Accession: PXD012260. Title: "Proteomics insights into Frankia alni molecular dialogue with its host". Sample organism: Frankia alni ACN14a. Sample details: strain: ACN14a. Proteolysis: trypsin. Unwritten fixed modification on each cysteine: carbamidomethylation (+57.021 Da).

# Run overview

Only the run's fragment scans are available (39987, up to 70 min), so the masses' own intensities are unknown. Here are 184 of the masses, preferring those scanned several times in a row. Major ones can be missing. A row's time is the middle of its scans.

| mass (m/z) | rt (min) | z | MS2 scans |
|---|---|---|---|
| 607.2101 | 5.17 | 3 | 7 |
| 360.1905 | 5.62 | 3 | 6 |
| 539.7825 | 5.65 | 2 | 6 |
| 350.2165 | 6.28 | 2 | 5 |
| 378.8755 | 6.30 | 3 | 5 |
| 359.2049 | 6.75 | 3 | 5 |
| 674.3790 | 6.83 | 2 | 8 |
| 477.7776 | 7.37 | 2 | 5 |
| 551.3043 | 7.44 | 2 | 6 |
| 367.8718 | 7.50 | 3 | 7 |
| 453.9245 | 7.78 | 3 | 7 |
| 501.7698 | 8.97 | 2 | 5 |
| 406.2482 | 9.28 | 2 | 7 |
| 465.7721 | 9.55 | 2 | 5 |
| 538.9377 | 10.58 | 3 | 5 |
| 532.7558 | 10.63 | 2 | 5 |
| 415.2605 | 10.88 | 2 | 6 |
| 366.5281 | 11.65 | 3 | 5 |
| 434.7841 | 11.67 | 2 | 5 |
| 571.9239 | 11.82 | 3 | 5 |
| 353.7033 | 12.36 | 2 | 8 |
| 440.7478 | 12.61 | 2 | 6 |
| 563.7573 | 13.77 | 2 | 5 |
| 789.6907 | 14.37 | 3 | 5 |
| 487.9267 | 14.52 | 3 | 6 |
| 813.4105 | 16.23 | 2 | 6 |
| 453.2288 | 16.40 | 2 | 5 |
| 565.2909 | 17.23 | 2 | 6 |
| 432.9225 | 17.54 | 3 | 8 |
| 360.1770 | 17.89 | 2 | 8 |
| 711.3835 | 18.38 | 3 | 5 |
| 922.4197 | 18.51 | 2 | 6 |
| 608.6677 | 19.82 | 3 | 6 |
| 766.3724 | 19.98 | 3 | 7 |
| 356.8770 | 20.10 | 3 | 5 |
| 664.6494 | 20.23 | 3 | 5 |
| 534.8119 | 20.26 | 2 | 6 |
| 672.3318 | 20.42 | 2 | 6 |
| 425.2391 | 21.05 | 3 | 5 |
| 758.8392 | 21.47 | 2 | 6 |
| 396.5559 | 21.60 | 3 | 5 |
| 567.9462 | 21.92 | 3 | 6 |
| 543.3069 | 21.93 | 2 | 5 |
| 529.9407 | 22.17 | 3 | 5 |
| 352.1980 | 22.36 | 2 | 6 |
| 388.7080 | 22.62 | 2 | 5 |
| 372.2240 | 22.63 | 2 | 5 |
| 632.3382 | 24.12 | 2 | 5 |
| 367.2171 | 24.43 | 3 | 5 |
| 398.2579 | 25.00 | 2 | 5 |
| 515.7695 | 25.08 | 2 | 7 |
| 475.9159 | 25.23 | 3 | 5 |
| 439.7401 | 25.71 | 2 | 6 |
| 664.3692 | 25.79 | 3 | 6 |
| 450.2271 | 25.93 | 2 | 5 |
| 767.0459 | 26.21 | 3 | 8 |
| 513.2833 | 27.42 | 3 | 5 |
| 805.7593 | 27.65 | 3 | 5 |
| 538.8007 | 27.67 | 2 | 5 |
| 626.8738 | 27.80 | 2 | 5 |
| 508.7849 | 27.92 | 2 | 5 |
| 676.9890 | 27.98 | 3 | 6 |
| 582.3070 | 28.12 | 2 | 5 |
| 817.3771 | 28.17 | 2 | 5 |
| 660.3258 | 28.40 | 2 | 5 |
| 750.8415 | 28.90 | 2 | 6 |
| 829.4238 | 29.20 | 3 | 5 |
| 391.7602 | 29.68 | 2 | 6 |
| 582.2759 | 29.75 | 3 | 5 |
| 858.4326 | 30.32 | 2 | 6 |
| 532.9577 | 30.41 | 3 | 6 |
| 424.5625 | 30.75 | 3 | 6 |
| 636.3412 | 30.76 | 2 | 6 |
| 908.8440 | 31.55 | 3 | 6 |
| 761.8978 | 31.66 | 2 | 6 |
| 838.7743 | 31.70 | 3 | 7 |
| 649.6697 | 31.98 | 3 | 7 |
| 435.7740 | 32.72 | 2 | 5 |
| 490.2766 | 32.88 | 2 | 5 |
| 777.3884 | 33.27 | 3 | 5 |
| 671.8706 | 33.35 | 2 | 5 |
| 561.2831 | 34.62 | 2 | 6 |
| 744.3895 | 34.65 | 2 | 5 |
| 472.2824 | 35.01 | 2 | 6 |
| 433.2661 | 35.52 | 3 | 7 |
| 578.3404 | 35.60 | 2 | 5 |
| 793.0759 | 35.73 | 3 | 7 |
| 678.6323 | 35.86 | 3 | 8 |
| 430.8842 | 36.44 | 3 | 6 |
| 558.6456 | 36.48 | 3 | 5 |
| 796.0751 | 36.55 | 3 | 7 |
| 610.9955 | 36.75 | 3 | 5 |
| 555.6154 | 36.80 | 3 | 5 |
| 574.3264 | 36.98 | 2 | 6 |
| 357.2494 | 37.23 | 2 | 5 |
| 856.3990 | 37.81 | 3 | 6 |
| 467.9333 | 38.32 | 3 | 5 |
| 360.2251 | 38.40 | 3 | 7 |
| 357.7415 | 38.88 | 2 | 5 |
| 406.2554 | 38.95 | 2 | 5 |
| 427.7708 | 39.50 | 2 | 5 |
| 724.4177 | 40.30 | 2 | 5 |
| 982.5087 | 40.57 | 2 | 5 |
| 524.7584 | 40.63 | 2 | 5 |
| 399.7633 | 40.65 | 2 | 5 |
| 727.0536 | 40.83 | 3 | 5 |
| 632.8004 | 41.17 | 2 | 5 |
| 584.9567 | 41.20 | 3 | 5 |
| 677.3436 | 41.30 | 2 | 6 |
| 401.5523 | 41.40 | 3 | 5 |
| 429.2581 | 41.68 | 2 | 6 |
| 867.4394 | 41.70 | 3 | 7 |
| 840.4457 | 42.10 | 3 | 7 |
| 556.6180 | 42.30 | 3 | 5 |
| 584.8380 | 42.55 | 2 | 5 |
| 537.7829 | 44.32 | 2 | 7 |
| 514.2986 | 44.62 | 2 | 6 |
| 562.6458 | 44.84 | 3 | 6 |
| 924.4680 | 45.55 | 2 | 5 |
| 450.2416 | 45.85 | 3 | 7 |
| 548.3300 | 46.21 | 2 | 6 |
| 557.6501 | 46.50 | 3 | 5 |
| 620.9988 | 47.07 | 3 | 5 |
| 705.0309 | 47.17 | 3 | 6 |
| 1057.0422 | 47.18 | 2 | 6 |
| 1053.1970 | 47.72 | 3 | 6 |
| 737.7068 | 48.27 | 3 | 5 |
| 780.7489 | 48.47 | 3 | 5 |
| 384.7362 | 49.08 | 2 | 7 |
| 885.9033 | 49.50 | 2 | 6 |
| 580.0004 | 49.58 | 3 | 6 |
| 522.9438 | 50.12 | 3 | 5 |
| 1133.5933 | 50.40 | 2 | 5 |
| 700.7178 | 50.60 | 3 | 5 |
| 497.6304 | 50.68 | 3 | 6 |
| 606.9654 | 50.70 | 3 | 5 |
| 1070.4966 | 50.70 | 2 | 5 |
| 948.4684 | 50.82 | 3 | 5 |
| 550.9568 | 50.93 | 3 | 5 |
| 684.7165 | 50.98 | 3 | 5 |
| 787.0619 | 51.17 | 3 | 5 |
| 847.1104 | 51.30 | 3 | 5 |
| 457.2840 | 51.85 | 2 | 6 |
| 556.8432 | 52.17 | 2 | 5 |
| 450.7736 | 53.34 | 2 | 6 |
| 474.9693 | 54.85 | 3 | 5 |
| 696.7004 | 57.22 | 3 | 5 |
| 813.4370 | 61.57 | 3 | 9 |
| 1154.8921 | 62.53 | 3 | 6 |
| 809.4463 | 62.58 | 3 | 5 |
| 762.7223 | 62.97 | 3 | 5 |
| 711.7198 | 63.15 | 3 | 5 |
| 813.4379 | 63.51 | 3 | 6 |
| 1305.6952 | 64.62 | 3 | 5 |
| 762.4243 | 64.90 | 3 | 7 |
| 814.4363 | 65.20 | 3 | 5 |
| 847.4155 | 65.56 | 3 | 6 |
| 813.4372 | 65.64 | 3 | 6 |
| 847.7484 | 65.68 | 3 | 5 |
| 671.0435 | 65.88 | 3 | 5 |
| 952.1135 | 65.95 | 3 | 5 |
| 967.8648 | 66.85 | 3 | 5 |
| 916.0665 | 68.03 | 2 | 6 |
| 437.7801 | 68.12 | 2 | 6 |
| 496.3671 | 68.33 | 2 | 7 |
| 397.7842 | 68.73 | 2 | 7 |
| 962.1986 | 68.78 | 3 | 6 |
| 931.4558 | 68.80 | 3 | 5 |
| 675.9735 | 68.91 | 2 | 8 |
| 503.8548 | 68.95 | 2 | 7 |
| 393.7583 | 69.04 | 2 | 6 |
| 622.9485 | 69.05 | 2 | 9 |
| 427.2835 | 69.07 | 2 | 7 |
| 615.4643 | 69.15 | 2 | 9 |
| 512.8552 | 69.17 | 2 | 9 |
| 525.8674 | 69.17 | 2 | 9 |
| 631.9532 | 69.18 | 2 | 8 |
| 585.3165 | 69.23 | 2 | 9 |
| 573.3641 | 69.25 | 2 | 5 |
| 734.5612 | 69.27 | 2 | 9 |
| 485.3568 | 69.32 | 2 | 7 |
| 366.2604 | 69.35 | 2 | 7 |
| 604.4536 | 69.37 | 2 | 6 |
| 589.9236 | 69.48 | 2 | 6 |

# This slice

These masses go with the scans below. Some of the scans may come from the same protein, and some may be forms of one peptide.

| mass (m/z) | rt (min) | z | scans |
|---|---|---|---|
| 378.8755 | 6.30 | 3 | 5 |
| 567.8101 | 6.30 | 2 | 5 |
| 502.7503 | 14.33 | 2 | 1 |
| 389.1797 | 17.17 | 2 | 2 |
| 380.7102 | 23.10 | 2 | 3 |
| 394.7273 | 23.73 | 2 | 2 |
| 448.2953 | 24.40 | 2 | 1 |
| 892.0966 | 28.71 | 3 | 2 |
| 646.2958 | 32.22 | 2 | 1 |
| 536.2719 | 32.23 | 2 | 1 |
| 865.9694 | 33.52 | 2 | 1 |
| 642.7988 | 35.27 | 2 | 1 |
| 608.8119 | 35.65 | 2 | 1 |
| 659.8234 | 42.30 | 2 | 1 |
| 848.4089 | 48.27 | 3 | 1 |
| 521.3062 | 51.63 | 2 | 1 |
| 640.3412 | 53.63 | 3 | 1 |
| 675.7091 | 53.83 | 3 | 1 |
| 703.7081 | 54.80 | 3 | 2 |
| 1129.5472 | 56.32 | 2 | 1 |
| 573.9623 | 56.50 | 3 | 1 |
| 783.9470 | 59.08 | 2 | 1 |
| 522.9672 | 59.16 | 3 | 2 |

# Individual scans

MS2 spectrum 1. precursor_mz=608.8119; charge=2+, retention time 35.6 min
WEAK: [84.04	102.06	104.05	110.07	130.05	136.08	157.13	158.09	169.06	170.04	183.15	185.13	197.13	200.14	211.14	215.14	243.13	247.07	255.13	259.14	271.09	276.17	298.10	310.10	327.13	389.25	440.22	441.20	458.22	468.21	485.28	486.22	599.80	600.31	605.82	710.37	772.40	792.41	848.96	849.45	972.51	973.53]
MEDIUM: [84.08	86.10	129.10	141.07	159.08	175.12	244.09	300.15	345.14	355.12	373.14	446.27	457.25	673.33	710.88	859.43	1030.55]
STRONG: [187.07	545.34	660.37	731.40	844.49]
Fragment matches: 175.12 [y1 +R]; 276.17 [y2 +T]; 389.25 [y3 +I]; 446.27 [y4 +G]; 545.34 [y5 +V]; 660.37 [y6 +D]; 731.40 [y7 +A]; 844.49 [y8 +I]; 973.53 [y9 +E]; 1030.55 [y10 +G]; 187.07 [b2 +GE]; 244.09 [b3 +G]; 373.14 [b4 +E]; 486.22 [b5 +I]; 158.09 [y1-NH3]; 259.14 [y2-NH3]; 169.06 [b2-H2O]; 355.12 [b4-H2O]; 468.21 [b5-H2O]; 159.08 [a2]; 345.14 [a4]; 458.22 [a5]; 599.80 [parent-H2O^2+]; 157.13 [internal IA-CO]; 185.13 [internal IA]; 197.13 [internal IT-H2O]; 215.14 [internal IT]; 243.13 [internal EI]; 300.15 [internal GEI]; 84.04 [Imm-E-H2O]; 86.10 [Imm-L/I]; 102.06 [Imm-E]; 600.31 [parent-H2O^2+ isotope]
First choice: GEGEIADVGITR (very strong)
Source protein: Serine/threonine protein phosphatase (FRAAL0280, Q0RTY8)

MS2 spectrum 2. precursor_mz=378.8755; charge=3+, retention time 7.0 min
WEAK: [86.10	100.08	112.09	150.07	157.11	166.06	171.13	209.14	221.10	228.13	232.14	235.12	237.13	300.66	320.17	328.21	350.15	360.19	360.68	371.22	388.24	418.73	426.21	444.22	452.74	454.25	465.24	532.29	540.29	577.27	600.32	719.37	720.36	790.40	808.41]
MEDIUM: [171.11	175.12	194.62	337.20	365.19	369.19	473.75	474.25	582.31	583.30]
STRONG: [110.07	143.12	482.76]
Fragment matches: 175.12 [y1 +R]; 388.24 [y3 +GR]; 194.62 [y3^2+]; 600.32 [y5 +PD]; 300.66 [y5^2+]; 369.19 [y6^2+ +H]; 418.73 [y7^2+ +V]; 454.25 [y8^2+ +A]; 482.76 [y9^2+ +G]; 532.29 [y10^2+ +V]; 171.11 [b2 +AV]; 228.13 [b3 +G]; 157.11 [y1-H2O]; 371.22 [y3-NH3]; 582.31 [y5-H2O]; 719.37 [y6-H2O]; 720.36 [y6-NH3]; 360.19 [y6-H2O^2+]; 360.68 [y6-NH3^2+]; 473.75 [y9-H2O^2+]; 474.25 [y9-NH3^2+]; 143.12 [a2]; 209.14 [internal VH-CO]; 235.12 [internal HP]; 237.13 [internal VH]; 350.15 [internal HPD]; 365.19 [internal GAVH]; 426.21 [internal PDGR]; 110.07 [Imm-H]; 112.09 [Imm-R-NH3]
First choice: AVGAVHPDGRR (very strong)
Source protein: Serine/threonine protein phosphatase (FRAAL0280, Q0RTY8)

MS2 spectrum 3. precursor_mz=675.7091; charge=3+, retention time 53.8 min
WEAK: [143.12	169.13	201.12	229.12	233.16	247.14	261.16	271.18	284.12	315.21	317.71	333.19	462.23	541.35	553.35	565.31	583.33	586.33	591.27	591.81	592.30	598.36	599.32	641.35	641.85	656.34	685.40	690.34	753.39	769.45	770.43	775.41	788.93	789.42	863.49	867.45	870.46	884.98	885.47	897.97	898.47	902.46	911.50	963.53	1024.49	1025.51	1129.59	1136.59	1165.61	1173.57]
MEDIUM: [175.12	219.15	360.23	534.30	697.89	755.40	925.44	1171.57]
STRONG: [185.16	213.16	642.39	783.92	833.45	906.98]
Fragment matches: 175.12 [y1 +R]; 541.35 [y5]; 271.18 [y5^2+]; 642.39 [y6 +T]; 911.50 [y9 +GPD]; 534.30 [y10^2+ +R]; 591.81 [y11^2+ +D]; 641.35 [y12^2+ +V]; 697.89 [y13^2+ +L]; 755.40 [y14^2+ +D]; 783.92 [y15^2+ +G]; 833.45 [y16^2+ +V]; 906.98 [y17^2+ +F]; 963.53 [y18^2+ +I]; 213.16 [b2 +VI]; 360.23 [b3 +F]; 586.33 [b11^2+]; 775.41 [y15-NH3^2+]; 897.97 [y17-H2O^2+]; 898.47 [y17-NH3^2+]; 185.16 [a2]; 201.12 [internal DL-CO]; 219.15 [internal FV-CO]; 229.12 [internal DL]; 233.16 [internal IF-CO]; 247.14 [internal FV]; 261.16 [internal IF]; 641.85 [y12^2+ isotope]
First choice: VIFVGDLVDRGPDTPGVLR (very strong)
Source protein: Serine/threonine protein phosphatase (FRAAL0280, Q0RTY8)

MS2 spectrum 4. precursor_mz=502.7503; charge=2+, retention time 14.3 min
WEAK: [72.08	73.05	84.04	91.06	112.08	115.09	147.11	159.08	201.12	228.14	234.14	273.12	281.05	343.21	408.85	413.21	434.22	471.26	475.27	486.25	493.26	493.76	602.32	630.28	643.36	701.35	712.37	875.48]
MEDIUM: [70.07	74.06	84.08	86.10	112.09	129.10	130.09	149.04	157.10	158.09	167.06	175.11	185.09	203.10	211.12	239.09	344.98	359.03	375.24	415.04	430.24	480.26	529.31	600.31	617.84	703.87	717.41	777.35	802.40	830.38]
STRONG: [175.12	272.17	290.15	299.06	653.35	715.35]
Fragment matches: 175.12 [y1 +R]; 290.15 [y2 +D]; 630.28 [y6]; 777.35 [y7 +F]; 228.14 [b2 +AR]; 715.35 [b7]; 830.38 [b8 +D]; 158.09 [y1-NH3]; 273.12 [y2-NH3]; 211.12 [b2-NH3]; 70.07 [Imm-P]; 112.09 [Imm-R-NH3]
First choice: ARFGAPDDR (weak)
Source protein: Serine/threonine protein phosphatase (FRAAL0280, Q0RTY8), if the peptide is right

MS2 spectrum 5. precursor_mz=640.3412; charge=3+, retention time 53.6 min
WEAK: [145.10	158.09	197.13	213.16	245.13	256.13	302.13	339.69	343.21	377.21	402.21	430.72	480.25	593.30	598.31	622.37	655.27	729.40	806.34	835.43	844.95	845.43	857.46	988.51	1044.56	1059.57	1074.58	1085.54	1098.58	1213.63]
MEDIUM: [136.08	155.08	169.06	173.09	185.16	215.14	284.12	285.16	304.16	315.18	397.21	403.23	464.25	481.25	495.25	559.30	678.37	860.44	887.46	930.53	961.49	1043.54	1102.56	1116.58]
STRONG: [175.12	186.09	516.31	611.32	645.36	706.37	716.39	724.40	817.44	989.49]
Fragment matches: 175.12 [y1 +R]; 304.16 [y2 +E]; 403.23 [y3 +V]; 516.31 [y4 +L]; 645.36 [y5 +E]; 716.39 [y6 +A]; 817.44 [y7 +T]; 930.53 [y8 +L]; 1059.57 [y9 +E]; 1116.58 [y10 +G]; 1213.63 [y11 +P]; 315.18 [b3 +TGR]; 158.09 [b3^2+]; 559.30 [b5 +PF]; 706.37 [b6 +F]; 402.21 [b7^2+ +P]; 860.44 [b8 +G]; 430.72 [b8^2+]; 989.49 [b9 +E]; 495.25 [b9^2+]; 1102.56 [b10 +L]; 1098.58 [y10-H2O]; 1085.54 [b10-NH3]; 593.30 [b11-H2O^2+]; 678.37 [a6]; 961.49 [a9]; 1074.58 [a10]; 145.10 [internal TA-CO]; 155.08 [internal PG]; 173.09 [internal TA]; 185.16 [internal LV-CO]; 197.13 [internal LT-H2O]; 213.16 [internal LV]; 215.14 [internal LT]; 245.13 [internal PF]; 284.12 [internal PGE]; 302.13 [internal TAE]; 397.21 [internal PGEL]
First choice: TGRPFFPGELTAELVER (very strong)
Source protein: Serine/threonine protein phosphatase (FRAAL0280, Q0RTY8)

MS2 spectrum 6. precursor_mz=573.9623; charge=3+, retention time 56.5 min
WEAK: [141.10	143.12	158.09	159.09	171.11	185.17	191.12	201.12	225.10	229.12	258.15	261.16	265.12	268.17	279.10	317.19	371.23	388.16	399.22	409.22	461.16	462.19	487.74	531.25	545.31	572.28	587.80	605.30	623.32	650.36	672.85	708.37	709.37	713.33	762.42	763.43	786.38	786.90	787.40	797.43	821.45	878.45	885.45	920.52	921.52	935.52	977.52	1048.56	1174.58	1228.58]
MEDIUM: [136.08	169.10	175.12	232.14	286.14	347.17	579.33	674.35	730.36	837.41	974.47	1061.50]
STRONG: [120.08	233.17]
Fragment matches: 175.12 [y1 +R]; 232.14 [y2 +G]; 347.17 [y3 +D]; 462.19 [y4 +D]; 674.35 [y6 +VL]; 837.41 [y7 +Y]; 974.47 [y8 +H]; 487.74 [y8^2+]; 1061.50 [y9 +S]; 531.25 [y9^2+]; 1174.58 [y10 +I]; 587.80 [y10^2+]; 672.85 [y12^2+ +GL]; 730.36 [y13^2+ +D]; 786.90 [y14^2+ +L]; 261.16 [b2 +FL]; 158.09 [y1-NH3]; 233.17 [a2]; 143.12 [internal GL-CO]; 171.11 [internal GL]; 201.12 [internal IS]; 225.10 [internal SH]; 229.12 [internal LD]; 286.14 [internal LDG]; 371.23 [internal GLIS]; 388.16 [internal SHY]; 399.22 [internal LDGL]; 120.08 [Imm-F]; 136.08 [Imm-Y]; 787.40 [y14^2+ isotope]
First choice: FLDGLISHYVLDDGR (very strong)
Source protein: Serine/threonine protein phosphatase (FRAAL0280, Q0RTY8)

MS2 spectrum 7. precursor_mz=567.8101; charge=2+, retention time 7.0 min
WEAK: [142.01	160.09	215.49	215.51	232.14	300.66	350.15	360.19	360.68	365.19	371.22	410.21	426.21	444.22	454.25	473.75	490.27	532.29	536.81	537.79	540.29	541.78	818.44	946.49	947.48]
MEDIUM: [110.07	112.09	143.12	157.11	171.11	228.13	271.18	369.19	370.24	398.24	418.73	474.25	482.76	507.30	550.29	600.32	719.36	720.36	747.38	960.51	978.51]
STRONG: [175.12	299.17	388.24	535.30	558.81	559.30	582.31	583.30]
Same neutral mass as scan 2, at another charge and at about the same time. The peaks in common include scan 2's y3, y5, y5^2+, y6^2+, y7^2+, y8^2+, y9^2+ and y10^2+.
Fragment matches: 175.12 [y1 +R]; 388.24 [y3 +GR]; 600.32 [y5 +PD]; 300.66 [y5^2+]; 369.19 [y6^2+ +H]; 418.73 [y7^2+ +V]; 454.25 [y8^2+ +A]; 482.76 [y9^2+ +G]; 532.29 [y10^2+ +V]; 171.11 [b2 +AV]; 228.13 [b3 +G]; 299.17 [b4 +A]; 398.24 [b5 +V]; 535.30 [b6 +H]; 747.38 [b8 +PD]; 960.51 [b10 +GR]; 157.11 [y1-H2O]; 371.22 [y3-NH3]; 582.31 [y5-H2O]; 583.30 [y5-NH3]; 719.36 [y6-H2O]; 720.36 [y6-NH3]; 360.19 [y6-H2O^2+]; 360.68 [y6-NH3^2+]; 818.44 [y7-H2O]; 410.21 [y7-NH3^2+]; 946.49 [y9-H2O]; 947.48 [y9-NH3]; 473.75 [y9-H2O^2+]; 474.25 [y9-NH3^2+]; 365.19 [b8-H2O^2+]; 143.12 [a2]; 271.18 [a4]; 507.30 [a6]; 558.81 [parent-H2O^2+]; 559.30 [parent-NH3^2+]; 350.15 [internal HPD]; 426.21 [internal PDGR]; 110.07 [Imm-H]; 112.09 [Imm-R-NH3]
First choice: AVGAVHPDGRR (very strong)
Source protein: Serine/threonine protein phosphatase (FRAAL0280, Q0RTY8)

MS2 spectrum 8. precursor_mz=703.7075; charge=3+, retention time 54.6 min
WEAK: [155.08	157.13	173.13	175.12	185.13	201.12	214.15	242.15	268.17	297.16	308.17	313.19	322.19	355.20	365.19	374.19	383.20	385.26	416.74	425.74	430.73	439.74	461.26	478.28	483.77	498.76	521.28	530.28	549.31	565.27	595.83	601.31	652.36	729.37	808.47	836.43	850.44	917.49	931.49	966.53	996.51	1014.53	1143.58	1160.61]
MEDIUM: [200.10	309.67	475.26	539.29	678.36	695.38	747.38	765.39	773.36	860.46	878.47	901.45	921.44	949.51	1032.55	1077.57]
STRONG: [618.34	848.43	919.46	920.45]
Fragment matches: 175.12 [y1 +R]; 322.19 [y2 +F]; 521.28 [y4 +AQ]; 618.34 [y5 +P]; 309.67 [y5^2+]; 747.38 [y6 +E]; 374.19 [y6^2+]; 848.43 [y7 +T]; 919.46 [y8 +A]; 1032.55 [y9 +L]; 1160.61 [y10 +Q]; 365.19 [b4]; 478.28 [b5 +L]; 549.31 [b6 +A]; 678.36 [b7 +E]; 765.39 [b8 +S]; 383.20 [b8^2+]; 878.47 [b9 +L]; 439.74 [b9^2+]; 949.51 [b10 +A]; 475.26 [b10^2+]; 1077.57 [b11 +Q]; 539.29 [b11^2+]; 595.83 [b12^2+ +L]; 601.31 [y5-NH3]; 729.37 [y6-H2O]; 901.45 [y8-H2O]; 1014.53 [y9-H2O]; 1143.58 [y10-NH3]; 860.46 [b9-H2O]; 430.73 [b9-H2O^2+]; 530.28 [b11-H2O^2+]; 157.13 [internal LA-CO]; 173.13 [internal SL-CO]; 185.13 [internal LA]; 200.10 [internal AQ]; 201.12 [internal SL]; 214.15 [internal QL-CO]; 242.15 [internal QL]; 297.16 [internal PAQ]; 313.19 [internal LAQ]
First choice: IGHGLAESLAQLATEPAQFR (very strong)
Source protein: Serine/threonine protein phosphatase (FRAAL0280, Q0RTY8)
Likely also present: RPAALADIPPLPGDNLDPLR [z=3] - 385.26 [y3]; 695.38 [b7]; 808.47 [b8]; 996.51 [y9]

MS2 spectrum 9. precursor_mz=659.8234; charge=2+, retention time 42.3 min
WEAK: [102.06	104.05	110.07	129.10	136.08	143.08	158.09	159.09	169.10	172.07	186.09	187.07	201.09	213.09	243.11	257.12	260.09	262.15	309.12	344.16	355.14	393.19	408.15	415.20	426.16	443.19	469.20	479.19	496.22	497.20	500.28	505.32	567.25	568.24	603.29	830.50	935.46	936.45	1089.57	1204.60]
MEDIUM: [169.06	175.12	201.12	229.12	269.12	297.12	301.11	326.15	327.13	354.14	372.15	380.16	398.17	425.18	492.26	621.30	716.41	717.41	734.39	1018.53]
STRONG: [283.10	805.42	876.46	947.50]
Fragment matches: 175.12 [y1 +R]; 262.15 [y2 +S]; 393.19 [y3 +M]; 492.26 [y4 +V]; 621.30 [y5 +E]; 734.39 [y6 +L]; 805.42 [y7 +A]; 876.46 [y8 +A]; 947.50 [y9 +A]; 1018.53 [y10 +A]; 187.07 [b2 +EG]; 301.11 [b3 +N]; 372.15 [b4 +A]; 443.19 [b5 +A]; 158.09 [y1-NH3]; 603.29 [y5-H2O]; 169.06 [b2-H2O]; 283.10 [b3-H2O]; 354.14 [b4-H2O]; 425.18 [b5-H2O]; 426.16 [b5-NH3]; 496.22 [b6-H2O]; 497.20 [b6-NH3]; 567.25 [b7-H2O]; 568.24 [b7-NH3]; 102.06 [a1]; 344.16 [a4]; 143.08 [internal AA]; 172.07 [internal GN]; 186.09 [internal NA]; 201.12 [internal EV-CO]; 229.12 [internal EV]; 243.11 [internal GNA]; 257.12 [internal NAA]; 104.05 [Imm-M]
First choice: EGNAAAALEVMSR (very strong)
Source protein: Serine/threonine protein phosphatase (FRAAL0280, Q0RTY8)

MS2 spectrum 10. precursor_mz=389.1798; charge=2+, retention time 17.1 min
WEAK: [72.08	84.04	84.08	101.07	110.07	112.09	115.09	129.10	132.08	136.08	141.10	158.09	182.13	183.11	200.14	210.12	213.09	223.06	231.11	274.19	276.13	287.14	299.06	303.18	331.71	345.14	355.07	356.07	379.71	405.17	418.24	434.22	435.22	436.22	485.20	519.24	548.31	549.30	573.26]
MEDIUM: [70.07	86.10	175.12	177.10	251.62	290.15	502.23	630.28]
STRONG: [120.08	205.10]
Fragment matches: 175.12 [y1 +R]; 290.15 [y2 +D]; 405.17 [y3 +D]; 502.23 [y4 +P]; 251.62 [y4^2+]; 573.26 [y5 +A]; 287.14 [y5^2+]; 630.28 [y6 +G]; 205.10 [b2 +FG]; 276.13 [b3 +A]; 158.09 [y1-NH3]; 485.20 [y4-NH3]; 177.10 [a2]; 213.09 [internal PD]; 70.07 [Imm-P]; 112.09 [Imm-R-NH3]; 120.08 [Imm-F]
First choice: FGAPDDR (very strong)
Source protein: Serine/threonine protein phosphatase (FRAAL0280, Q0RTY8)

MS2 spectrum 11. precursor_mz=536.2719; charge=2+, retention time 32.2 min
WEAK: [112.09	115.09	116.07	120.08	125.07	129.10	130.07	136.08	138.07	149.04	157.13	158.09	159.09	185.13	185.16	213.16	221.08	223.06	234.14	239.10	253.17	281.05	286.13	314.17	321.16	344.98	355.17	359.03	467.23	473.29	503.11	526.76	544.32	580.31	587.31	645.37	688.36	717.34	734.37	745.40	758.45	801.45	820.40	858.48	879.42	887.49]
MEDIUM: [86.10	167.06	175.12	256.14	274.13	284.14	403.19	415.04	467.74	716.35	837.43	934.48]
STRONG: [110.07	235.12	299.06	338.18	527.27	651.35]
Fragment matches: 175.12 [y1 +R]; 338.18 [y2 +Y]; 467.23 [y3 +E]; 580.31 [y4 +L]; 651.35 [y5 +A]; 837.43 [y6 +W]; 934.48 [y7 +P]; 467.74 [y7^2+]; 235.12 [b2 +HP]; 158.09 [y1-NH3]; 321.16 [y2-NH3]; 820.40 [y6-NH3]; 403.19 [b3-H2O]; 587.31 [b5-H2O]; 716.35 [b6-H2O]; 527.27 [parent-H2O^2+]; 157.13 [internal AL-CO]; 185.13 [internal AL]; 256.14 [internal PW-CO]; 284.14 [internal PW]; 314.17 [internal ALE]; 355.17 [internal PWA]; 86.10 [Imm-L/I]; 110.07 [Imm-H]; 112.09 [Imm-R-NH3]; 136.08 [Imm-Y]; 159.09 [Imm-W]
First choice: HPWALEYR (very strong)
Source protein: Serine/threonine protein phosphatase (FRAAL0280, Q0RTY8)

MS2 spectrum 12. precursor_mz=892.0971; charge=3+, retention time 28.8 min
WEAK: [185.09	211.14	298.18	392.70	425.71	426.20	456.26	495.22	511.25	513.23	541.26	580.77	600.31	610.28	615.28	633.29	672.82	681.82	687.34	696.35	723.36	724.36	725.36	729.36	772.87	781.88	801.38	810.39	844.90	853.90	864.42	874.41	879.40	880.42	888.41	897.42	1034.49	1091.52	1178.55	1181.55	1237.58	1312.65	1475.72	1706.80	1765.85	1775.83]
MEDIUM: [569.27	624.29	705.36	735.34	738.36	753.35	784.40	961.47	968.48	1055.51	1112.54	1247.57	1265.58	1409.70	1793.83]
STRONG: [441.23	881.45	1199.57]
Fragment matches: 456.26 [y4]; 600.31 [y6 +GS]; 687.34 [y7 +S]; 784.40 [y8 +P]; 392.70 [y8^2+]; 881.45 [y9 +P]; 441.23 [y9^2+]; 968.48 [y10 +S]; 1055.51 [y11 +S]; 1112.54 [y12 +G]; 1199.57 [y13 +S]; 1312.65 [y14 +L]; 1409.70 [y15 +P]; 705.36 [y15^2+]; 864.42 [y19^2+]; 961.47 [y21^2+ +PP]; 569.27 [b5]; 753.35 [b7 +PS]; 425.71 [b8^2+ +P]; 1034.49 [b10 +PS]; 1091.52 [b11 +G]; 1178.55 [b12 +S]; 1265.58 [b13 +S]; 633.29 [b13^2+]; 681.82 [b14^2+ +P]; 1475.72 [b15 +L]; 738.36 [b15^2+]; 781.88 [b16^2+ +S]; 810.39 [b17^2+ +G]; 1706.80 [b18 +S]; 853.90 [b18^2+]; 1793.83 [b19 +S]; 897.42 [b19^2+]; 1181.55 [y13-H2O]; 696.35 [y15-H2O^2+]; 735.34 [b7-H2O]; 580.77 [b12-H2O^2+]; 1247.57 [b13-H2O]; 624.29 [b13-H2O^2+]; 672.82 [b14-H2O^2+]; 729.36 [b15-H2O^2+]; 772.87 [b16-H2O^2+]; 801.38 [b17-H2O^2+]; 844.90 [b18-H2O^2+]; 1775.83 [b19-H2O]; 888.41 [b19-H2O^2+]; 185.09 [a2]; 725.36 [a7]; 1237.58 [a13]; 1765.85 [a19]; 211.14 [internal PL]; 298.18 [internal SPL]; 426.20 [internal PPSGS]; 513.23 [internal PPSGSS]
First choice: PDRAEPSPPSGSSPLSGSSPPSGSPSPR (very strong)
Source protein: Serine/threonine protein phosphatase (FRAAL0280, Q0RTY8)

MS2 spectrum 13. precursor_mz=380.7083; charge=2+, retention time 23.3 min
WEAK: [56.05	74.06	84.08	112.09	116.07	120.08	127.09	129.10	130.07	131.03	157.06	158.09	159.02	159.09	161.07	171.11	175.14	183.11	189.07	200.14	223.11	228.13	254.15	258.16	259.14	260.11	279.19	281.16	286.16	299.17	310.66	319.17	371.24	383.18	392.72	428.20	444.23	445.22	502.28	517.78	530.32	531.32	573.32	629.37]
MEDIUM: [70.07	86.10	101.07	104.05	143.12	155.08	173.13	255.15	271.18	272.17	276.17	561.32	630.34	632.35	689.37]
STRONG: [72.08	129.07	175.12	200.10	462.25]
Fragment matches: 175.12 [y1 +R]; 276.17 [y2 +T]; 462.25 [y3 +W]; 561.32 [y4 +V]; 281.16 [y4^2+]; 632.35 [y5 +A]; 689.37 [y6 +G]; 129.07 [b2 +AG]; 200.10 [b3 +A]; 299.17 [b4 +V]; 158.09 [y1-NH3]; 259.14 [y2-NH3]; 444.23 [y3-H2O]; 445.22 [y3-NH3]; 101.07 [a2]; 271.18 [a4]; 143.12 [internal AV-CO]; 171.11 [internal AV]; 228.13 [internal GAV]; 258.16 [internal VW-CO]; 286.16 [internal VW]; 72.08 [Imm-V]; 74.06 [Imm-T]; 112.09 [Imm-R-NH3]; 159.09 [Imm-W]
First choice: AGAVWTR (very strong)
Source protein: Serine/threonine protein phosphatase (FRAAL0280, Q0RTY8)
Likely also present: MGAMVPR [z=2] - 189.07 [b2]; 260.11 [b3]; 272.17 [y2]; 371.24 [y3]; 502.28 [y4]; 573.32 [y5]; 630.34 [y6]

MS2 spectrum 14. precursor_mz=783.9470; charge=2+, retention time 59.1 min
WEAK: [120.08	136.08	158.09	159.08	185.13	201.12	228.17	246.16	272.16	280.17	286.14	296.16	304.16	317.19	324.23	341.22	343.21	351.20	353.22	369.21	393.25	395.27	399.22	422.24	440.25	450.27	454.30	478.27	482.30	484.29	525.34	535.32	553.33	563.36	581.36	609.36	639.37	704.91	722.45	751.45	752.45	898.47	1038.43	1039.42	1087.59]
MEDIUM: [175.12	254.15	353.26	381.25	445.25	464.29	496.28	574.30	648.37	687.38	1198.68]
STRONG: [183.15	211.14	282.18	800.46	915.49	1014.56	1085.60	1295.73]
Fragment matches: 175.12 [y1 +R]; 246.16 [y2 +A]; 317.19 [y3 +A]; 445.25 [y4 +Q]; 574.30 [y5 +E]; 687.38 [y6 +L]; 800.46 [y7 +L]; 915.49 [y8 +D]; 1014.56 [y9 +V]; 1085.60 [y10 +A]; 1198.68 [y11 +L]; 1295.73 [y12 +P]; 648.37 [y12^2+]; 704.91 [y13^2+ +L]; 159.08 [b2 +AS]; 272.16 [b3 +L]; 369.21 [b4 +P]; 482.30 [b5 +L]; 553.33 [b6 +A]; 158.09 [y1-NH3]; 898.47 [y8-NH3]; 639.37 [y12-H2O^2+]; 254.15 [b3-H2O]; 351.20 [b4-H2O]; 464.29 [b5-H2O]; 535.32 [b6-H2O]; 341.22 [a4]; 454.30 [a5]; 525.34 [a6]; 183.15 [internal LP-CO]; 185.13 [internal LA]; 201.12 [internal SL]; 211.14 [internal LP]; 282.18 [internal PLA]; 286.14 [internal AVD]; 324.23 [internal LPL]; 381.25 [internal PLAV]; 395.27 [internal LPLA]; 399.22 [internal LAVD]; 496.28 [internal PLAVD]; 609.36 [internal PLAVDL]
First choice: ASLPLAVDLLEQAAR (very strong)
Source protein: Serine/threonine protein phosphatase (FRAAL0280, Q0RTY8)

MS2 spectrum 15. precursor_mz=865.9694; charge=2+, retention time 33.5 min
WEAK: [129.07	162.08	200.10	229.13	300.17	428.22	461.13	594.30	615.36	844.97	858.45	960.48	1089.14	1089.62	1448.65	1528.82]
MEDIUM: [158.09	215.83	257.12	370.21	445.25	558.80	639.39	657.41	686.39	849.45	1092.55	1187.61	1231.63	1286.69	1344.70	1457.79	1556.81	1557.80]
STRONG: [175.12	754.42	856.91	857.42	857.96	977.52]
Fragment matches: 175.12 [y1 +R]; 445.25 [y5]; 615.36 [y7 +AV]; 686.39 [y8 +A]; 849.45 [y9 +Y]; 977.52 [y10 +Q]; 1092.55 [y11 +D]; 129.07 [b2 +AG]; 257.12 [b3 +Q]; 370.21 [b4 +L]; 639.39 [b6 +LR]; 754.42 [b7 +D]; 558.80 [b10^2+ +QYA]; 1187.61 [b11 +A]; 594.30 [b11^2+]; 1286.69 [b12 +V]; 1556.81 [b16]; 158.09 [y1-NH3]; 300.17 [y3-NH3]; 428.22 [y5-NH3]; 960.48 [y10-NH3]; 1231.63 [y12-NH3]; 1344.70 [y13-NH3]; 1457.79 [y14-NH3]; 229.13 [a3]; 1528.82 [a16]; 200.10 [internal GAA]
First choice: AGQLLRDQYAAVGAAAR (very strong)
Source protein: Serine/threonine protein phosphatase (FRAAL0280, Q0RTY8)

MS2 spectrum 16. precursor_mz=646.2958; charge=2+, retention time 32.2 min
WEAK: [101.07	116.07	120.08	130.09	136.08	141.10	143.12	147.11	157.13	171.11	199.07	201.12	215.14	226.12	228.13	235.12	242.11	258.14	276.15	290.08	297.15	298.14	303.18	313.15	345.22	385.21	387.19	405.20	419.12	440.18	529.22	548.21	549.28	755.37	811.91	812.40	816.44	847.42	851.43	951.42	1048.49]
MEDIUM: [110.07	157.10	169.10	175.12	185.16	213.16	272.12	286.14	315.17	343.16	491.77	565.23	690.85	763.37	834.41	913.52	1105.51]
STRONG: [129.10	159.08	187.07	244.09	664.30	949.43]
Fragment matches: 147.11 [y1 +K]; 276.15 [y2 +E]; 405.20 [y3 +E]; 565.23 [y4 +C]; 664.30 [y5 +V]; 763.37 [y6 +V]; 834.41 [y7 +A]; 949.43 [y8 +D]; 1048.49 [y9 +V]; 1105.51 [y10 +G]; 187.07 [b2 +DA]; 244.09 [b3 +G]; 343.16 [b4 +V]; 529.22 [b6 +DA]; 129.10 [y1-H2O]; 130.09 [y1-NH3]; 258.14 [y2-H2O]; 387.19 [y3-H2O]; 548.21 [y4-NH3]; 440.18 [b5-H2O]; 159.08 [a2]; 315.17 [a4]; 143.12 [internal AV-CO]; 157.10 [internal GV]; 171.11 [internal AV]; 228.13 [internal AGV]; 272.12 [internal GVD]; 286.14 [internal VDA]; 290.08 [internal CE]; 385.21 [internal VDAV]; 419.12 [internal CEE]
First choice: DAGVDAVVCEEK (very strong)
Source protein: Serine/threonine protein phosphatase (FRAAL0280, Q0RTY8)

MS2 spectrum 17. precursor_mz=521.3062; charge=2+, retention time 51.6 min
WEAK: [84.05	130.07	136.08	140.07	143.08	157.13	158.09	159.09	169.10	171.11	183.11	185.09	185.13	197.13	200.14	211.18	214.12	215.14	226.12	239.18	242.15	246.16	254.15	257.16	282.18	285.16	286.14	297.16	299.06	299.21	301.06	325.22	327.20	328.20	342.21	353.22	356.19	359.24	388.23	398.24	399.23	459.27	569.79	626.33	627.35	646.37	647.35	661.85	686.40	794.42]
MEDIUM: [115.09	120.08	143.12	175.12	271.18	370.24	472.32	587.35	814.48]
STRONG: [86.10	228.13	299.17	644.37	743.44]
Fragment matches: 175.12 [y1 +R]; 246.16 [y2 +A]; 359.24 [y3 +L]; 472.32 [y4 +L]; 587.35 [y5 +D]; 644.37 [y6 +G]; 743.44 [y7 +V]; 814.48 [y8 +A]; 228.13 [b3 +GGL]; 299.17 [b4 +A]; 398.24 [b5 +V]; 158.09 [y1-NH3]; 342.21 [y3-NH3]; 627.35 [y6-NH3]; 399.23 [y8-NH3^2+]; 200.14 [a3]; 271.18 [a4]; 370.24 [a5]; 143.12 [internal GL-CO]; 157.13 [internal LA-CO]; 171.11 [internal GL]; 185.13 [internal LA]; 242.15 [internal GLA]; 286.14 [internal GDL]; 86.10 [Imm-L/I]
First choice: GGLAVGDLLAR (very strong)
Source protein: Serine/threonine protein phosphatase (FRAAL0280, Q0RTY8)
Likely also present: AAAAADPQAFWAAAAR [z=3] - 143.08 [b2]; 214.12 [b3]; 285.16 [b4]; 356.19 [b5]; 388.23 [y4]; 459.27 [y5]

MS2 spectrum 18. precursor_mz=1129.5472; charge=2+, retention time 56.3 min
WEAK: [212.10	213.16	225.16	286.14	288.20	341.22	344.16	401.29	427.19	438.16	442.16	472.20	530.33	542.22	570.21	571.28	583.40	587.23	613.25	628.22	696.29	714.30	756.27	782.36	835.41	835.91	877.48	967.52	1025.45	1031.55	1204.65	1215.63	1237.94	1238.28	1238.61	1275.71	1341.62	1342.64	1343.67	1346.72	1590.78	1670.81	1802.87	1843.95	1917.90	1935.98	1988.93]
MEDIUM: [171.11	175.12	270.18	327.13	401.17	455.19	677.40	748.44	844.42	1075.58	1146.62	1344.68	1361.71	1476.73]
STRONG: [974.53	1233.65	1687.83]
Fragment matches: 175.12 [y1 +R]; 288.20 [y2 +L]; 401.29 [y3 +L]; 530.33 [y4 +E]; 677.40 [y5 +F]; 748.44 [y6 +A]; 877.48 [y7 +E]; 974.53 [y8 +P]; 1075.58 [y9 +T]; 1146.62 [y10 +A]; 1233.65 [y11 +S]; 1361.71 [y12 +Q]; 1476.73 [y13 +D]; 1590.78 [y14 +N]; 1687.83 [y15 +P]; 844.42 [y15^2+]; 1802.87 [y16 +D]; 1917.90 [y17 +D]; 1988.93 [y18 +A]; 171.11 [b2 +GL]; 270.18 [b3 +V]; 341.22 [b4 +A]; 571.28 [b6 +DD]; 782.36 [b8 +PN]; 1025.45 [b10 +DQ]; 1215.63 [y11-H2O]; 1344.68 [y12-NH3]; 1670.81 [y15-NH3]; 835.41 [y15-H2O^2+]; 835.91 [y15-NH3^2+]; 212.10 [internal PN]; 213.16 [internal LV]; 286.14 [internal VAD]; 327.13 [internal DPN]; 401.17 [internal VADD]; 442.16 [internal DDPN]; 455.19 [internal PNDQ]; 542.22 [internal PNDQS]
First choice: GLVADDPNDQSATPEAFELLR (very strong)
Source protein: Serine/threonine protein phosphatase (FRAAL0280, Q0RTY8)

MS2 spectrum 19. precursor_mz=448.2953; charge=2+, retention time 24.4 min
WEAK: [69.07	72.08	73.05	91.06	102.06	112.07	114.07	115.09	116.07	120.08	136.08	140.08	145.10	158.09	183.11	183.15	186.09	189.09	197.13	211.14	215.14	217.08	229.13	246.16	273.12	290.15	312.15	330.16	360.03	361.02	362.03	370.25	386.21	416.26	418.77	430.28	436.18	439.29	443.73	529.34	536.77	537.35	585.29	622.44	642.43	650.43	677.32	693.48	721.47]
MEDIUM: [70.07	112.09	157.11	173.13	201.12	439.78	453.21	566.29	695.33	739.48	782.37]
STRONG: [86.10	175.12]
Fragment matches: 175.12 [y1 +R]; 246.16 [y2 +A]; 430.28 [y4 +AL]; 529.34 [y5 +V]; 642.43 [y6 +L]; 739.48 [y7 +P]; 370.25 [y7^2+]; 537.35 [b5]; 650.43 [b6 +L]; 721.47 [b7 +A]; 157.11 [y1-H2O]; 158.09 [y1-NH3]; 229.13 [y2-NH3]; 622.44 [a6]; 693.48 [a7]; 439.29 [parent-H2O^2+]; 439.78 [parent-NH3^2+]; 183.15 [internal PL-CO]; 211.14 [internal PL]; 70.07 [Imm-P]; 72.08 [Imm-V]; 86.10 [Imm-L/I]; 112.09 [Imm-R-NH3]
First choice: RPLVALAR (very strong)
Source protein: Serine/threonine protein phosphatase (FRAAL0280, Q0RTY8)
Likely also present: ISEIYDR [z=2] - 201.12 [b2]; 290.15 [y2]; 330.16 [b3]; 453.21 [y3]; 566.29 [y4]; 695.33 [y5]; 782.37 [y6]

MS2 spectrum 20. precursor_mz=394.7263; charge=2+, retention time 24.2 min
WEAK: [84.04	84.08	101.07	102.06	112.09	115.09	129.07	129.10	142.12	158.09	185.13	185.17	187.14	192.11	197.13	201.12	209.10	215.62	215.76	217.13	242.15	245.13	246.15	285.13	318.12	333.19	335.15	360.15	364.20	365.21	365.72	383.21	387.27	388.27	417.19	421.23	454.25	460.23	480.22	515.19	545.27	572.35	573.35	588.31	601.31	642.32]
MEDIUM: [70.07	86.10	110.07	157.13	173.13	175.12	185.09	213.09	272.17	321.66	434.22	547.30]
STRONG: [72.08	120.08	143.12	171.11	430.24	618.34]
Fragment matches: 175.12 [y1 +R]; 335.15 [y2 +C]; 434.22 [y3 +V]; 547.30 [y4 +L]; 618.34 [y5 +A]; 171.11 [b2 +AV]; 242.15 [b3 +A]; 158.09 [y1-NH3]; 318.12 [y2-NH3]; 417.19 [y3-NH3]; 601.31 [y5-NH3]; 143.12 [a2]; 157.13 [internal AL-CO]; 185.13 [internal AL]; 72.08 [Imm-V]; 86.10 [Imm-L/I]; 112.09 [Imm-R-NH3]
First choice: AVALVCR (very strong)
Source protein: Serine/threonine protein phosphatase (FRAAL0280, Q0RTY8)
Likely also present: FPDPASR [z=2] - 245.13 [b2]; 333.19 [y3]; 360.15 [b3]; 430.24 [y4]; 545.27 [y5]; 642.32 [y6]

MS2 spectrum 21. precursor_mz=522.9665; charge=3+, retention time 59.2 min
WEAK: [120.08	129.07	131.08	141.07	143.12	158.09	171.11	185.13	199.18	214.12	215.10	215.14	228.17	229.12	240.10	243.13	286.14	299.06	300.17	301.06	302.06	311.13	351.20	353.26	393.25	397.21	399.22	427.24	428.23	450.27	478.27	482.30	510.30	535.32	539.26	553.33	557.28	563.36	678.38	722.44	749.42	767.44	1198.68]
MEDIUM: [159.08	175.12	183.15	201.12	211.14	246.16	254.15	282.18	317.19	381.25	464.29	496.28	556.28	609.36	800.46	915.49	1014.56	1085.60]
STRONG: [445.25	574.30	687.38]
The same neutral mass as scan 14, at another charge and at about the same time. Shared peaks include scan 14's y4, y5, y6, y7, y8, y9, y10 and y11.
Fragment matches: 175.12 [y1 +R]; 246.16 [y2 +A]; 317.19 [y3 +A]; 445.25 [y4 +Q]; 574.30 [y5 +E]; 687.38 [y6 +L]; 800.46 [y7 +L]; 915.49 [y8 +D]; 1014.56 [y9 +V]; 1085.60 [y10 +A]; 1198.68 [y11 +L]; 159.08 [b2 +AS]; 482.30 [b5 +LPL]; 553.33 [b6 +A]; 767.44 [b8 +VD]; 158.09 [y1-NH3]; 300.17 [y3-NH3]; 427.24 [y4-H2O]; 428.23 [y4-NH3]; 556.28 [y5-H2O]; 141.07 [b2-H2O]; 254.15 [b3-H2O]; 351.20 [b4-H2O]; 464.29 [b5-H2O]; 535.32 [b6-H2O]; 749.42 [b8-H2O]; 131.08 [a2]; 143.12 [internal AV-CO]; 171.11 [internal AV]; 183.15 [internal LP-CO]; 185.13 [internal LA]; 201.12 [internal SL]; 211.14 [internal LP]; 215.10 [internal VD]; 215.14 [internal LE-CO]; 229.12 [internal DL]; 243.13 [internal LE]; 282.18 [internal PLA]; 286.14 [internal AVD]; 381.25 [internal PLAV]; 399.22 [internal LAVD]; 496.28 [internal PLAVD]; 609.36 [internal PLAVDL]
First choice: ASLPLAVDLLEQAAR (very strong)
Source protein: Serine/threonine protein phosphatase (FRAAL0280, Q0RTY8)

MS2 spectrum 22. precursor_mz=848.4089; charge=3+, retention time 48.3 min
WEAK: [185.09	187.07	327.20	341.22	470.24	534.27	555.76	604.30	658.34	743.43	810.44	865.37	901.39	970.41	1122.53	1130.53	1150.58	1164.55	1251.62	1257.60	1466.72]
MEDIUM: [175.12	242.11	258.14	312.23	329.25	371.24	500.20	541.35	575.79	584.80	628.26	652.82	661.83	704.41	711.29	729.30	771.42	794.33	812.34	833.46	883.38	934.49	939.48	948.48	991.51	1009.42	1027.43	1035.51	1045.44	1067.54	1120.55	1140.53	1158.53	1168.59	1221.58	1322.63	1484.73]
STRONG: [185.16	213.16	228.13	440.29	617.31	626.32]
Fragment matches: 175.12 [y1 +R]; 371.24 [y3 +PV]; 541.35 [y5 +GL]; 704.41 [y6 +Y]; 833.46 [y7 +E]; 948.48 [y8 +D]; 1035.51 [y9 +S]; 1164.55 [y10 +E]; 658.34 [b5]; 771.42 [b6 +L]; 934.49 [b7 +Y]; 991.51 [b8 +G]; 1120.55 [b9 +E]; 1221.58 [b10 +T]; 1322.63 [b11 +T]; 661.83 [b11^2+]; 652.82 [b11-H2O^2+]; 743.43 [a6]
First choice: VRELCLYGETTGESDEYGLPVR (very strong)
Source protein: Serine/threonine protein phosphatase (FRAAL0280, Q0RTY8)

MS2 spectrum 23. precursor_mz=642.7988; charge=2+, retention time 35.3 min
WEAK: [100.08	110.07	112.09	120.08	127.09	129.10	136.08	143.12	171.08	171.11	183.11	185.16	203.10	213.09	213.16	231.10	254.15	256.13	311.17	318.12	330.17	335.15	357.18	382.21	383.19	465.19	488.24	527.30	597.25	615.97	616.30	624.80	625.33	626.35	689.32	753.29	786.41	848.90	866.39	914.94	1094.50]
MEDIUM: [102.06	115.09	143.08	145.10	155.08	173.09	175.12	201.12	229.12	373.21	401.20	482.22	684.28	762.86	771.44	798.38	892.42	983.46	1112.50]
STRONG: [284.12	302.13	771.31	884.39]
Fragment matches: 175.12 [y1 +R]; 335.15 [y2 +C]; 482.22 [y3 +F]; 597.25 [y4 +D]; 684.28 [y5 +S]; 771.31 [y6 +S]; 884.39 [y7 +I]; 983.46 [y8 +V]; 1112.50 [y9 +E]; 173.09 [b2 +AT]; 302.13 [b3 +E]; 401.20 [b4 +V]; 318.12 [y2-NH3]; 465.19 [y3-NH3]; 753.29 [y6-H2O]; 866.39 [y7-H2O]; 1094.50 [y9-H2O]; 155.08 [b2-H2O]; 284.12 [b3-H2O]; 383.19 [b4-H2O]; 145.10 [a2]; 373.21 [a4]; 183.11 [internal IS-H2O]; 185.16 [internal VI-CO]; 201.12 [internal IS]; 203.10 [internal TE-CO]; 213.09 [internal TE-H2O]; 213.16 [internal VI]; 229.12 [internal EV]; 231.10 [internal TE]; 330.17 [internal TEV]; 102.06 [Imm-E]; 112.09 [Imm-R-NH3]; 120.08 [Imm-F]
First choice: ATEVISSDFCR (very strong)
Source protein: Serine/threonine protein phosphatase (FRAAL0280, Q0RTY8)

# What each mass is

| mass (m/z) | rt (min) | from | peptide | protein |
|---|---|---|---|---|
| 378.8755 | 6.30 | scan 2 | AVGAVHPDGRR | Serine/threonine protein phosphatase (Q0RTY8) |
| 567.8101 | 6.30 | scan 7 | AVGAVHPDGRR | Serine/threonine protein phosphatase (Q0RTY8) |
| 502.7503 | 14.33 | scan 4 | ARFGAPDDR (uncertain) | Serine/threonine protein phosphatase (Q0RTY8), if the peptide is right |
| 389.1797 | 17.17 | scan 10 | FGAPDDR | Serine/threonine protein phosphatase (Q0RTY8) |
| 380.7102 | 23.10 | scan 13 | AGAVWTR | Serine/threonine protein phosphatase (Q0RTY8) |
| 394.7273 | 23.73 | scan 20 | AVALVCR | Serine/threonine protein phosphatase (Q0RTY8) |
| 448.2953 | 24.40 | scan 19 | RPLVALAR | Serine/threonine protein phosphatase (Q0RTY8) |
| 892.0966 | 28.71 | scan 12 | PDRAEPSPPSGSSPLSGSSPPSGSPSPR | Serine/threonine protein phosphatase (Q0RTY8) |
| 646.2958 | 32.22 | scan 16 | DAGVDAVVCEEK | Serine/threonine protein phosphatase (Q0RTY8) |
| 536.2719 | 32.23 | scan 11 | HPWALEYR | Serine/threonine protein phosphatase (Q0RTY8) |
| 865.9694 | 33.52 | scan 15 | AGQLLRDQYAAVGAAAR | Serine/threonine protein phosphatase (Q0RTY8) |
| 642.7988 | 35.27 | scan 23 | ATEVISSDFCR | Serine/threonine protein phosphatase (Q0RTY8) |
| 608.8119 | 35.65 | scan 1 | GEGEIADVGITR | Serine/threonine protein phosphatase (Q0RTY8) |
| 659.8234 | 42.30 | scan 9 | EGNAAAALEVMSR | Serine/threonine protein phosphatase (Q0RTY8) |
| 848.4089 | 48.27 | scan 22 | VRELCLYGETTGESDEYGLPVR | Serine/threonine protein phosphatase (Q0RTY8) |
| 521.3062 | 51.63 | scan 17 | GGLAVGDLLAR | Serine/threonine protein phosphatase (Q0RTY8) |
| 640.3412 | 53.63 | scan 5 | TGRPFFPGELTAELVER | Serine/threonine protein phosphatase (Q0RTY8) |
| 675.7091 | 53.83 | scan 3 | VIFVGDLVDRGPDTPGVLR | Serine/threonine protein phosphatase (Q0RTY8) |
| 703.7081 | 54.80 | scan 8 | IGHGLAESLAQLATEPAQFR | Serine/threonine protein phosphatase (Q0RTY8) |
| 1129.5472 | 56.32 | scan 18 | GLVADDPNDQSATPEAFELLR | Serine/threonine protein phosphatase (Q0RTY8) |
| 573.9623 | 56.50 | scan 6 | FLDGLISHYVLDDGR | Serine/threonine protein phosphatase (Q0RTY8) |
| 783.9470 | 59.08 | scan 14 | ASLPLAVDLLEQAAR | Serine/threonine protein phosphatase (Q0RTY8) |
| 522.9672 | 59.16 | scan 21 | ASLPLAVDLLEQAAR | Serine/threonine protein phosphatase (Q0RTY8) |

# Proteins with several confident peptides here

- Scans 1, 2, 3, 5, 6, 7, 8, 9, 10, 11, 12, 13, 14, 15, 16, 17, 18, 19, 20, 21, 22 and 23: 20 peptides of Serine/threonine protein phosphatase (FRAAL0280, Q0RTY8). These scans cover residues 3-30, 60-91, 117-124, 186-197, 243-272, 305-324, 330-344, 364-393, 514-526, 565-576, 582-588, 597-627 and 659-701 of its 900 residues. Scan 4 may belong here too.